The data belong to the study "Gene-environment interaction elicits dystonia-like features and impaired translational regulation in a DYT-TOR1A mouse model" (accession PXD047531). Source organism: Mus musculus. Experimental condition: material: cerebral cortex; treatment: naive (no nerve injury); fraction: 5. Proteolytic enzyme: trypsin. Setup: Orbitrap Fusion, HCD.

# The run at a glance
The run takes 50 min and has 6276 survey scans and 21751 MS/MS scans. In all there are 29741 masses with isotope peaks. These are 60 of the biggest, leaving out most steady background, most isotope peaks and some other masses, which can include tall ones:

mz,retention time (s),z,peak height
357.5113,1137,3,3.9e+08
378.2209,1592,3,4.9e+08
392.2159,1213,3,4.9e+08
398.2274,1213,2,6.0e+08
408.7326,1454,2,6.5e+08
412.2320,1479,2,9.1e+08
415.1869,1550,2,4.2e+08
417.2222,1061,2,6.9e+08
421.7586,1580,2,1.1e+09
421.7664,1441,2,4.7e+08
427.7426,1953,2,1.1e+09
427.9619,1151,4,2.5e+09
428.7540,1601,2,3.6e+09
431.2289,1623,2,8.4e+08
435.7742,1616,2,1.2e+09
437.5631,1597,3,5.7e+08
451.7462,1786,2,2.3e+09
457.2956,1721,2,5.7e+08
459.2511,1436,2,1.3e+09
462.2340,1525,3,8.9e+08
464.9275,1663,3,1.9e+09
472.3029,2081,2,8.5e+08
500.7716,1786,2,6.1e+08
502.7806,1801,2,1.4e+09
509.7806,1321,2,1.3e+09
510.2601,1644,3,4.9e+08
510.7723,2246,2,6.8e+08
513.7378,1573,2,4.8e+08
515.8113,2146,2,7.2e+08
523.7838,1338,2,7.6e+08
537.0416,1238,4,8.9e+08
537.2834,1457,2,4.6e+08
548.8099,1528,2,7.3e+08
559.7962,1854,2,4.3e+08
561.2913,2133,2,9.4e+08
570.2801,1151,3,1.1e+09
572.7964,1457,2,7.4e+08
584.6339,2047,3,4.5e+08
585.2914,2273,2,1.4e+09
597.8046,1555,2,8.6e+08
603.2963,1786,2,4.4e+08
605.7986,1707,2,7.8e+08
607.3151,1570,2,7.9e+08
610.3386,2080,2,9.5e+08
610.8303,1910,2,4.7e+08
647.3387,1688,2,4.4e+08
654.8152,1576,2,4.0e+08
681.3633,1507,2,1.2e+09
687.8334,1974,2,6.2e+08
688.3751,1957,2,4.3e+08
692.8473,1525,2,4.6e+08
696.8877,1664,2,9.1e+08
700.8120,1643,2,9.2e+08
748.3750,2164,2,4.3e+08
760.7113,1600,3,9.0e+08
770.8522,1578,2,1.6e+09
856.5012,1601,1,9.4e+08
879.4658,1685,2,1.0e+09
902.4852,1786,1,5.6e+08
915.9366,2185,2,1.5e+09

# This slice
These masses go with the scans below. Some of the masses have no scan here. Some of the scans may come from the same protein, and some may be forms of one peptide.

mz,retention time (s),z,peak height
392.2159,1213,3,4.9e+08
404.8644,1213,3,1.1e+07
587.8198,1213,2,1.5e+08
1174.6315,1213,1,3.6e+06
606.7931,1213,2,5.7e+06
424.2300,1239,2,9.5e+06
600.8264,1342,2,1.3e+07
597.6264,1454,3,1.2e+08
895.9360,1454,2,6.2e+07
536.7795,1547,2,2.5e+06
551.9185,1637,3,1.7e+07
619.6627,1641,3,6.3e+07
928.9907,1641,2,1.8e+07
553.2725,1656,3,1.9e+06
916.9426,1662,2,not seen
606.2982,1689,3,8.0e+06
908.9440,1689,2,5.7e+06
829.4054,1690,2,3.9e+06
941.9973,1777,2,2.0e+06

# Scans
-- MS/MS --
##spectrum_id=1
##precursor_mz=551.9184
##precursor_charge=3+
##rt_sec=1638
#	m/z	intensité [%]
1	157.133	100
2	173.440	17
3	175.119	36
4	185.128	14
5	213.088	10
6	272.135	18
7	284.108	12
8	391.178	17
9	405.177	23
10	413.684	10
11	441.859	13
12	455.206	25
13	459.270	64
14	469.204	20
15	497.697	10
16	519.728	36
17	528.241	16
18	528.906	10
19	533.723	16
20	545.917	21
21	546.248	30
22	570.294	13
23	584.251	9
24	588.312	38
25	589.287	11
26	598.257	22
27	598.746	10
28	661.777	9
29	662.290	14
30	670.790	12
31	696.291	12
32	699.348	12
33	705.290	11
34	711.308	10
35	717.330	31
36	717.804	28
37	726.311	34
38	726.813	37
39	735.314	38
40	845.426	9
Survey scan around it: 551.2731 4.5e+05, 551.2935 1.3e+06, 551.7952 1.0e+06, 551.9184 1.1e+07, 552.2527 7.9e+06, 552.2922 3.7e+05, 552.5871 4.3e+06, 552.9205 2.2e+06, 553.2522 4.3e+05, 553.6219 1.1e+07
Peaks accounted for: 175.12 = y1 +R, 459.27 = y4 +GLN, 588.31 = y5 +E, 845.43 = y7 +QE, 670.79 = y11++, 735.31 = y12++ +E, 528.24 = y13+++ +I, 185.13 = b2 +AI, 272.14 = y2-NH3, 570.29 = y5-H2O, 699.35 = y6-H2O, 497.70 = y8-H2O++, 598.26 = y10-NH3++, 661.78 = y11-H2O++, 662.29 = y11-NH3++, 726.31 = y12-H2O++, 726.81 = y12-NH3++, 157.13 = a2, 545.92 = p-H2O+++, 546.25 = p-NH3+++
First choice: AIEQSIEQEEGLNR with a calcium ion in place of two protons (+37.947 Da) (unlocalised) (uncertain)
Source protein: Syntaxin-1B (Stx1b, P61264), if the peptide is right

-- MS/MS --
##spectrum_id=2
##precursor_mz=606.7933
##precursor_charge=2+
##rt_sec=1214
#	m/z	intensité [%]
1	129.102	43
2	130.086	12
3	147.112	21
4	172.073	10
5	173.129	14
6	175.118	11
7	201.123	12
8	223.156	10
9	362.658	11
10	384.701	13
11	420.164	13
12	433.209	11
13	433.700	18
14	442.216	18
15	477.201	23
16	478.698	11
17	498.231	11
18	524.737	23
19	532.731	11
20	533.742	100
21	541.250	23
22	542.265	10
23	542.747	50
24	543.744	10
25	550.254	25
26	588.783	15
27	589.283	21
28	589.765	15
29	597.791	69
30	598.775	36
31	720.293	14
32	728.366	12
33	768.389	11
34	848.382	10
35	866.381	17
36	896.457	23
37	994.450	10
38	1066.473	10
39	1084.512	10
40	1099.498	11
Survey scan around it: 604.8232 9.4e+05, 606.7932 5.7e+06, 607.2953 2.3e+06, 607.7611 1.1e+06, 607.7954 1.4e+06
Peaks accounted for: 147.11 = y1 +K, 768.39 = y6, 384.70 = y6++, 442.22 = y7++ +D, 1099.50 = y9 +SE, 550.25 = y9++, 201.12 = b2 +LS, 1066.47 = b9, 533.74 = b9++, 129.10 = y1-H2O, 130.09 = y1-NH3, 433.21 = y7-H2O++, 433.70 = y7-NH3++, 994.45 = y8-H2O, 541.25 = y9-H2O++, 524.74 = b9-H2O++, 173.13 = a2, 597.79 = p-H2O++
First choice: LSEDVEQVKK plus a calcium ion in place of two protons (+37.947 Da), site not determined (probable)
Source protein: Syntaxin-1B (Stx1b, P61264)

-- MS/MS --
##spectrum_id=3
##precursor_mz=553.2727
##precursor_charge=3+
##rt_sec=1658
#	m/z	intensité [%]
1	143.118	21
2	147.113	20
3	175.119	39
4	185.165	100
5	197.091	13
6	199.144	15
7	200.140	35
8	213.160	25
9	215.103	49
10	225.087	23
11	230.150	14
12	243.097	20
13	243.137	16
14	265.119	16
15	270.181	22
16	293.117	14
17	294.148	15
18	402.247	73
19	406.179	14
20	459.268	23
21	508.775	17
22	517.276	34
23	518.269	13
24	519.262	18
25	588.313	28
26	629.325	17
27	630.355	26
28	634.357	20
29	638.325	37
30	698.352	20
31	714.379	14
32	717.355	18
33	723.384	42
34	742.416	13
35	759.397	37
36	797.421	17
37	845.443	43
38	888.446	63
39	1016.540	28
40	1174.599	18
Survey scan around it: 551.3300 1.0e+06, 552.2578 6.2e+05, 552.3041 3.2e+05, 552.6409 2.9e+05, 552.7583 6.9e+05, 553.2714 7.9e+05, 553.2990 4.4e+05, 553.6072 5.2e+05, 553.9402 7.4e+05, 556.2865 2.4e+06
Peaks accounted for: 175.12 = y1 +R, 402.25 = y3 +LN, 459.27 = y4 +G, 588.31 = y5 +E, 717.36 = y6 +E, 199.14 = a2
First choice: (+42.01)-AIEQSIEQEEGLNR (outside chance)
Source protein: Syntaxin-1B (Stx1b, P61264), if the peptide is right

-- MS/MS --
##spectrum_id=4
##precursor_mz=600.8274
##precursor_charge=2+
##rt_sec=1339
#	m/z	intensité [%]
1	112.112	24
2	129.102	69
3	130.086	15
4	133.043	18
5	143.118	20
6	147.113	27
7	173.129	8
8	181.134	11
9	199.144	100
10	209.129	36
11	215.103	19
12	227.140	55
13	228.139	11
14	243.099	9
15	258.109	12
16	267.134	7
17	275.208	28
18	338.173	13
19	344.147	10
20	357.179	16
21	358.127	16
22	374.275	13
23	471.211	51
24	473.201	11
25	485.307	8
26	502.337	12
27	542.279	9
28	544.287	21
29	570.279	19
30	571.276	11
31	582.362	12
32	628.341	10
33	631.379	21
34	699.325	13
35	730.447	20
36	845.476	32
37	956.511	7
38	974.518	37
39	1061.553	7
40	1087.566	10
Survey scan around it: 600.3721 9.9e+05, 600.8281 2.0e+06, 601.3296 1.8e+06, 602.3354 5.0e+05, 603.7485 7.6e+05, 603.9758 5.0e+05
Peaks accounted for: 147.11 = y1 +K, 275.21 = y2 +K, 374.28 = y3 +V, 502.34 = y4 +Q, 631.38 = y5 +E, 730.45 = y6 +V, 845.48 = y7 +D, 974.52 = y8 +E, 1061.55 = y9 +S, 227.14 = b2 +(+26.02)-LS, 471.21 = b4 +ED, 570.28 = b5 +V, 699.33 = b6 +E, 129.10 = y1-H2O, 130.09 = y1-NH3, 485.31 = y4-NH3, 956.51 = y8-H2O, 209.13 = b2-H2O, 338.17 = b3-H2O, 112.11 = a1, 199.14 = a2, 215.10 = int. DV, 258.11 = int. EQ, 344.15 = int. EDV, 357.18 = int. VEQ
First choice: (+26.02)-LSEDVEQVKK (uncertain)
Source protein: Syntaxin-1B (Stx1b, P61264), if the peptide is right

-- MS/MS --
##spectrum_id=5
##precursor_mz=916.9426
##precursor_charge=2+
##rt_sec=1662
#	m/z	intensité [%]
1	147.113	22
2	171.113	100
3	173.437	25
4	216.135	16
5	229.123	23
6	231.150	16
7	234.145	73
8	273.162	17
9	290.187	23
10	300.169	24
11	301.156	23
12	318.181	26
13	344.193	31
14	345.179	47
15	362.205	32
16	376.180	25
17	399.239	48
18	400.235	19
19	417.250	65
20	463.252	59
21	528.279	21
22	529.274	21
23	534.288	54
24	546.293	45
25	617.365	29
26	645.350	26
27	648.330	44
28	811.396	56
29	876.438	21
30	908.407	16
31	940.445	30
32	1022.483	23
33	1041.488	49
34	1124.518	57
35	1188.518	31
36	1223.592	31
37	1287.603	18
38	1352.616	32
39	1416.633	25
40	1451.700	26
Peaks accounted for: 147.11 = y1 +K, 234.15 = y2 +S, 362.21 = y3 +Q, 463.25 = y4 +T, 534.29 = y5 +A, 648.33 = y6 +N, 811.40 = y7 +Y, 940.45 = y8 +E, 1041.49 = y9 +T, 1188.52 = y10 +M(+15.99), 1287.60 = y11 +V, 1416.63 = y12 +E, 171.11 = b1 +(+42.01)-K, 318.18 = b2 +F, 417.25 = b3 +V, 546.29 = b4 +E, 1022.48 = b8, 216.14 = y2-H2O, 344.19 = y3-H2O, 345.18 = y3-NH3, 1124.52 = y10-CH4SO, 1223.59 = y11-CH4SO, 1451.70 = y13-CH4SO, 300.17 = b2-H2O, 301.16 = b2-NH3, 399.24 = b3-H2O, 528.28 = b4-H2O, 529.27 = b4-NH3, 1352.62 = b11-H2O, 290.19 = a2
First choice: (+42.01)-KFVEVM(+15.99)TEYNATQSK (secure)
Source protein: Syntaxin-1B (Stx1b, P61264)

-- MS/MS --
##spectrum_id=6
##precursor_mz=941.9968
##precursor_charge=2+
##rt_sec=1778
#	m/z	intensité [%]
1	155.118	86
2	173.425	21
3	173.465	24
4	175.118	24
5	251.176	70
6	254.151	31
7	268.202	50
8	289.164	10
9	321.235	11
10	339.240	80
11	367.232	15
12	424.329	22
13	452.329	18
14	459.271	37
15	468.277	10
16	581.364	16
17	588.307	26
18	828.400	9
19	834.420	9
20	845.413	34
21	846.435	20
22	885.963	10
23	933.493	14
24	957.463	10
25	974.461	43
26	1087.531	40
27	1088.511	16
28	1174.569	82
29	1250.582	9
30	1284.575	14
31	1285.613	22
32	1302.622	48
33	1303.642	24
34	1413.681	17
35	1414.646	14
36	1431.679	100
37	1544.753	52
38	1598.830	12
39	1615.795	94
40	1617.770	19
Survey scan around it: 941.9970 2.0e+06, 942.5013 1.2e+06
Peaks accounted for: 175.12 = y1 +R, 289.16 = y2 +N, 459.27 = y4 +GL, 588.31 = y5 +E, 845.41 = y7 +QE, 974.46 = y8 +E, 1087.53 = y9 +I, 1174.57 = y10 +S, 1302.62 = y11 +Q, 1431.68 = y12 +E, 1544.75 = y13 +I, 1615.80 = y14 +A, 268.20 = b2 +(+26.02)-LK, 339.24 = b3 +A, 452.33 = b4 +I, 581.36 = b5 +E, 828.40 = y7-NH3, 1285.61 = y11-NH3, 1413.68 = y12-H2O, 1414.65 = y12-NH3, 251.18 = b2-NH3, 846.44 = b15-NH3++, 424.33 = a4, 933.49 = p-NH3++
First choice: (+26.02)-LKAIEQSIEQEEGLNR (favoured)
Source protein: Syntaxin-1B (Stx1b, P61264), if the peptide is right

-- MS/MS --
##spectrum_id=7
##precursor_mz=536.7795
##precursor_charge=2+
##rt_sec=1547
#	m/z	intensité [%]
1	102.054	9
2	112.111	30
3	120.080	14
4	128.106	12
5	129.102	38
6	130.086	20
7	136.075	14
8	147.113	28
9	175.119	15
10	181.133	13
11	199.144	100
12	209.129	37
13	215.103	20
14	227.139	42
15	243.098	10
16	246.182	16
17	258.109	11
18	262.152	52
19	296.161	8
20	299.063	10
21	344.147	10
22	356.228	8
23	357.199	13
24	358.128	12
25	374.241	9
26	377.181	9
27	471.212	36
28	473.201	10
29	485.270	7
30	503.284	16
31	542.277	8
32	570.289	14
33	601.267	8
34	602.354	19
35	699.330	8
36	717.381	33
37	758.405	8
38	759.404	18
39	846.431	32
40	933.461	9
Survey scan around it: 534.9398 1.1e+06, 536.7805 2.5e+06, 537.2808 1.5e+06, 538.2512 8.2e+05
Peaks accounted for: 147.11 = y1 +K, 246.18 = y2 +V, 374.24 = y3 +Q, 503.28 = y4 +E, 602.35 = y5 +V, 717.38 = y6 +D, 846.43 = y7 +E, 933.46 = y8 +S, 227.14 = b2 +(+26.02)-LS, 471.21 = b4 +ED, 699.33 = b6 +VE, 129.10 = y1-H2O, 130.09 = y1-NH3, 356.23 = y3-H2O, 485.27 = y4-H2O, 209.13 = b2-H2O, 112.11 = a1, 199.14 = a2, 215.10 = int. DV, 258.11 = int. EQ, 344.15 = int. EDV, 102.05 = Imm-E
First choice: (+26.02)-LSEDVEQVK (probable)
Source protein: Syntaxin-1B (Stx1b, P61264)

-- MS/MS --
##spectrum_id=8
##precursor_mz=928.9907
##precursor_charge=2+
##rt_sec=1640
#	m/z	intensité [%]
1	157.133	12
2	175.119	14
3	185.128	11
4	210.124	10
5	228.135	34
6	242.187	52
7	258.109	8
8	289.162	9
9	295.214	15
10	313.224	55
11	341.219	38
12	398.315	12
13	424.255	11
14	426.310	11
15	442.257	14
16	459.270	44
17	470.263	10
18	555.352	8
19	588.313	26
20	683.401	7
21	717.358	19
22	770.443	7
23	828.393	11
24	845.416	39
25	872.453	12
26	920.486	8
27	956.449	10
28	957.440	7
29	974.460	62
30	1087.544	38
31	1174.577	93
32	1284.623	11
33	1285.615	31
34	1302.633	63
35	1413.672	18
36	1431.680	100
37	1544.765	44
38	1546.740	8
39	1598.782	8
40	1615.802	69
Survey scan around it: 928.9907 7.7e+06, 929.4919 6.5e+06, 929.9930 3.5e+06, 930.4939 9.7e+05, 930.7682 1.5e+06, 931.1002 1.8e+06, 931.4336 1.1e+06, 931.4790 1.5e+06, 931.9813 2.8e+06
Peaks accounted for: 175.12 = y1 +R, 289.16 = y2 +N, 459.27 = y4 +GL, 588.31 = y5 +E, 717.36 = y6 +E, 845.42 = y7 +Q, 974.46 = y8 +E, 1087.54 = y9 +I, 1174.58 = y10 +S, 1302.63 = y11 +Q, 1431.68 = y12 +E, 1544.77 = y13 +I, 1615.80 = y14 +A, 872.45 = y15++ +K, 242.19 = b2 +LK, 313.22 = b3 +A, 426.31 = b4 +I, 555.35 = b5 +E, 770.44 = b7 +QS, 828.39 = y7-NH3, 956.45 = y8-H2O, 957.44 = y8-NH3, 1284.62 = y11-H2O, 1285.62 = y11-NH3, 1413.67 = y12-H2O, 1598.78 = y14-NH3, 295.21 = b3-H2O, 398.32 = a4, 920.49 = p-NH3++, 157.13 = int. AI-CO, 185.13 = int. AI, 228.14 = int. LN, 258.11 = int. EQ
First choice: LKAIEQSIEQEEGLNR (secure)
Source protein: Syntaxin-1B (Stx1b, P61264)

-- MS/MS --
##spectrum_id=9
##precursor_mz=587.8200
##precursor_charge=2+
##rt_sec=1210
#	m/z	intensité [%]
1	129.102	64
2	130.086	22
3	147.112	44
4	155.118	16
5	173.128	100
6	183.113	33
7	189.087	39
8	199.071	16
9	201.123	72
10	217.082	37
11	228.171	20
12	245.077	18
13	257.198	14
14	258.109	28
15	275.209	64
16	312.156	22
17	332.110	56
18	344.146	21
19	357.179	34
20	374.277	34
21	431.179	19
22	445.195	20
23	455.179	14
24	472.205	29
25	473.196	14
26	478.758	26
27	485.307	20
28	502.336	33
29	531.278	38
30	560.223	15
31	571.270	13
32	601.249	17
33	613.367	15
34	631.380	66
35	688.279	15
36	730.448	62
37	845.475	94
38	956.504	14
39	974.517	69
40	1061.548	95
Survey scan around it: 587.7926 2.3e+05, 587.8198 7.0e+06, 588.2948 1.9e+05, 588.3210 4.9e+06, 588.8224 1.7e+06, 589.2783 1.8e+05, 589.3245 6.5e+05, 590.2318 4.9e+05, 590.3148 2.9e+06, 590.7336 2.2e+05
Compared with scan 2, the neutral mass is about 37.95 Da lighter. Recurring here: that scan's b2 and y1. Moved by the same mass, divided by the ion's charge: scan 2's y6 to 730.45, y9 to 1061.55, y9++ to 531.28.
Peaks accounted for: 147.11 = y1 +K, 275.21 = y2 +K, 374.28 = y3 +V, 502.34 = y4 +Q, 631.38 = y5 +E, 730.45 = y6 +V, 845.48 = y7 +D, 974.52 = y8 +E, 1061.55 = y9 +S, 531.28 = y9++, 201.12 = b2 +LS, 445.20 = b4 +ED, 129.10 = y1-H2O, 130.09 = y1-NH3, 257.20 = y2-H2O, 485.31 = y4-NH3, 613.37 = y5-H2O, 956.50 = y8-H2O, 478.76 = y8-H2O++, 183.11 = b2-H2O, 312.16 = b3-H2O, 173.13 = a2, 189.09 = int. SE-CO, 199.07 = int. SE-H2O, 217.08 = int. SE, 228.17 = int. VK, 245.08 = int. ED, 258.11 = int. EQ, 332.11 = int. SED, 344.15 = int. EDV, 357.18 = int. VEQ, 431.18 = int. SEDV, 472.21 = int. DVEQ
First choice: LSEDVEQVKK (secure)
Source protein: Syntaxin-1B (Stx1b, P61264)

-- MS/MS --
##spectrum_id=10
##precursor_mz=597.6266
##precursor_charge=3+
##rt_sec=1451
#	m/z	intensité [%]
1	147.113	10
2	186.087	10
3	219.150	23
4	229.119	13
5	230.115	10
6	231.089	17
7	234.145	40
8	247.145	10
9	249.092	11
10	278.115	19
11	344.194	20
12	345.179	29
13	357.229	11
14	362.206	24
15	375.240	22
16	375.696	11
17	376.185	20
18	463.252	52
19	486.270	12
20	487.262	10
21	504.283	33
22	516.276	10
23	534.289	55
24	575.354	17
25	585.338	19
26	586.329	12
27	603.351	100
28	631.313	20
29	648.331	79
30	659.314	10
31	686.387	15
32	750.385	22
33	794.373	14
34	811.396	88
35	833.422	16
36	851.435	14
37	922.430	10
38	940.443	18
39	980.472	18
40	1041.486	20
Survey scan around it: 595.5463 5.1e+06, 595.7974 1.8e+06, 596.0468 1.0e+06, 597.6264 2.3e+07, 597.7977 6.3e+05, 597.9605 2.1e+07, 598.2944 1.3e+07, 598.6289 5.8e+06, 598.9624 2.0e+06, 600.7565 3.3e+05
Compared with scan 5, this peptide measures about 42.01 Da lighter. Shared peaks include scan 5's y2, y3, y4, y5, y6, y7, y8 and y9. Moved by the same mass: that scan's b3 to 375.24, b4 to 504.28, b8 to 980.47.
Peaks accounted for: 147.11 = y1 +K, 234.15 = y2 +S, 362.21 = y3 +Q, 463.25 = y4 +T, 534.29 = y5 +A, 648.33 = y6 +N, 811.40 = y7 +Y, 940.44 = y8 +E, 1041.49 = y9 +T, 375.24 = b3 +KFV, 504.28 = b4 +E, 603.35 = b5 +V, 750.39 = b6 +M(+15.99), 375.70 = b6++, 851.44 = b7 +T, 980.47 = b8 +E, 344.19 = y3-H2O, 345.18 = y3-NH3, 516.28 = y5-H2O, 794.37 = y7-NH3, 922.43 = y8-H2O, 357.23 = b3-H2O, 486.27 = b4-H2O, 585.34 = b5-H2O, 586.33 = b5-NH3, 686.39 = b6-CH4SO, 833.42 = b7-H2O, 575.35 = a5, 186.09 = int. NA, 219.15 = int. FV-CO, 229.12 = int. VE, 230.12 = int. TQ, 247.15 = int. FV, 249.09 = int. M(+15.99)T, 278.12 = int. YN, 376.19 = int. FVE
First choice: KFVEVM(+15.99)TEYNATQSK (secure)
Source protein: Syntaxin-1B (Stx1b, P61264)

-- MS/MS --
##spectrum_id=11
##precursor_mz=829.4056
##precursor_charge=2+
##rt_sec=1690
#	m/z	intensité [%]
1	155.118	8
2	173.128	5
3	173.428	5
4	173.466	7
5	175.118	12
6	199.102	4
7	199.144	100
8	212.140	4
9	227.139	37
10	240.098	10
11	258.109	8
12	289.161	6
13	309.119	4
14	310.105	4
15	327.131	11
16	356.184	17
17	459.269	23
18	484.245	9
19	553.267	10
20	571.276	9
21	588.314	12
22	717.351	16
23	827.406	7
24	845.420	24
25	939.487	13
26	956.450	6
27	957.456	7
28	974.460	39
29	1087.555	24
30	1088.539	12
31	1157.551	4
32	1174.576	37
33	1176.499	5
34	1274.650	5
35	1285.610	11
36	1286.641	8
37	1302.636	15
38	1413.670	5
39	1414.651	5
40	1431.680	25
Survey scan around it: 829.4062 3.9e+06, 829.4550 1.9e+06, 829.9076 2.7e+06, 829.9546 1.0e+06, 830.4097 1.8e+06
Relative to scan 8, the neutral mass is about 199.17 Da lighter. Shared peaks include that scan's y5, y6, y7, y8, y9, y10, y11 and y12. Shifted by that mass: scan 8's b4 to 227.14 (b2 here), b5 to 356.18 (b3 here), b7 to 571.28 (b5 here).
Peaks accounted for: 175.12 = y1 +R, 289.16 = y2 +N, 459.27 = y4 +GL, 588.31 = y5 +E, 717.35 = y6 +E, 845.42 = y7 +Q, 974.46 = y8 +E, 1087.56 = y9 +I, 1174.58 = y10 +S, 1302.64 = y11 +Q, 1431.68 = y12 +E, 227.14 = b2 +(+42.01)-AI, 356.18 = b3 +E, 484.25 = b4 +Q, 571.28 = b5 +S, 827.41 = y7-H2O, 956.45 = y8-H2O, 1157.55 = y10-NH3, 1285.61 = y11-NH3, 1413.67 = y12-H2O, 1414.65 = y12-NH3, 553.27 = b5-H2O, 199.14 = a2, 240.10 = int. EQ-H2O, 258.11 = int. EQ, 957.46 = y8-H2O isotope
First choice: (+42.01)-AIEQSIEQEEGLNR (favoured)
Source protein: Syntaxin-1B (Stx1b, P61264), if the peptide is right

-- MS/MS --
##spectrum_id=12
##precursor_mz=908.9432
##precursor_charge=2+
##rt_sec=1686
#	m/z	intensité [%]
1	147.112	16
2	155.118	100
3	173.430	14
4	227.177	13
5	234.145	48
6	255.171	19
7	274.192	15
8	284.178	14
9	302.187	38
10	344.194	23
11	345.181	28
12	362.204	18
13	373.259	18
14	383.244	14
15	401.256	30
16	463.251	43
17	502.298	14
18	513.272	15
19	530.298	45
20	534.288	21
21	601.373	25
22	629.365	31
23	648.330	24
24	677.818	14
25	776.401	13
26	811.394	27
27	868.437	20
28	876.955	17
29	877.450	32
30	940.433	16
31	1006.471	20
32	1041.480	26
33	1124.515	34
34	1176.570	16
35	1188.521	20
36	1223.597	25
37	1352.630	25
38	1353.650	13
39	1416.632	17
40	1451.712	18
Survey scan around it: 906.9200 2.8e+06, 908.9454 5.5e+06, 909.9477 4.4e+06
Compared with scan 5, this peptide measures about 16.00 Da lighter. Shared peaks include that scan's y2, y3, y4, y5, y6, y7, y8 and y9.
Peaks accounted for: 147.11 = y1 +K, 234.15 = y2 +S, 362.20 = y3 +Q, 463.25 = y4 +T, 534.29 = y5 +A, 648.33 = y6 +N, 811.39 = y7 +Y, 940.43 = y8 +E, 1041.48 = y9 +T, 776.40 = b6, 877.45 = b7 +T, 677.82 = b11++, 344.19 = y3-H2O, 345.18 = y3-NH3
First choice: (+42.01)-KFVEVMTEYNATQSK (probable)
Source protein: Syntaxin-1B (Stx1b, P61264)

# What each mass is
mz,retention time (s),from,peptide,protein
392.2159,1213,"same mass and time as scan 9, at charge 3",LSEDVEQVKK,Stx1b
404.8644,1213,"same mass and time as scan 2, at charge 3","LSEDVEQVKK and a calcium ion in place of two protons (+37.947 Da), position not fixed by the fragments",Stx1b
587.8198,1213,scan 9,LSEDVEQVKK,Stx1b
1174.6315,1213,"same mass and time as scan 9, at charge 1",LSEDVEQVKK,Stx1b
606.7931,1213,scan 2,LSEDVEQVKK with a calcium ion in place of two protons (+37.947 Da); the site is not settled,Stx1b
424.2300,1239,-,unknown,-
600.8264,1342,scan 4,(+26.02)-LSEDVEQVKK (uncertain),"Stx1b, if the peptide is right"
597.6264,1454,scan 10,KFVEVM(+15.99)TEYNATQSK,Stx1b
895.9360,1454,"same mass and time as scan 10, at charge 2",KFVEVM(+15.99)TEYNATQSK,Stx1b
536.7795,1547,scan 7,(+26.02)-LSEDVEQVK,Stx1b
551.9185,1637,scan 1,"AIEQSIEQEEGLNR, carrying a calcium ion in place of two protons (+37.947 Da) at an undetermined site (only a guess)","Stx1b, if the peptide is right"
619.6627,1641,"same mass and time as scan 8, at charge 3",LKAIEQSIEQEEGLNR,Stx1b
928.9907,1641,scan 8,LKAIEQSIEQEEGLNR,Stx1b
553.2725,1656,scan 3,(+42.01)-AIEQSIEQEEGLNR (only a guess),"Stx1b, if the peptide is right"
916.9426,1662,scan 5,(+42.01)-KFVEVM(+15.99)TEYNATQSK,Stx1b
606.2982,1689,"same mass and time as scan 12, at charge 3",(+42.01)-KFVEVMTEYNATQSK,Stx1b
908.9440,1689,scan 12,(+42.01)-KFVEVMTEYNATQSK,Stx1b
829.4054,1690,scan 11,(+42.01)-AIEQSIEQEEGLNR (uncertain),"Stx1b, if the peptide is right"
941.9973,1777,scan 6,(+26.02)-LKAIEQSIEQEEGLNR (uncertain),"Stx1b, if the peptide is right"

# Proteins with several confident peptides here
- Scans 2, 5, 7, 8, 9, 10 and 12: 4 peptides of Syntaxin-1B (Stx1b, P61264). These scans cover residues 46-55, 92-107 and 125-139 of its 288 residues. Scans 1, 3, 4, 6 and 11 may belong here too.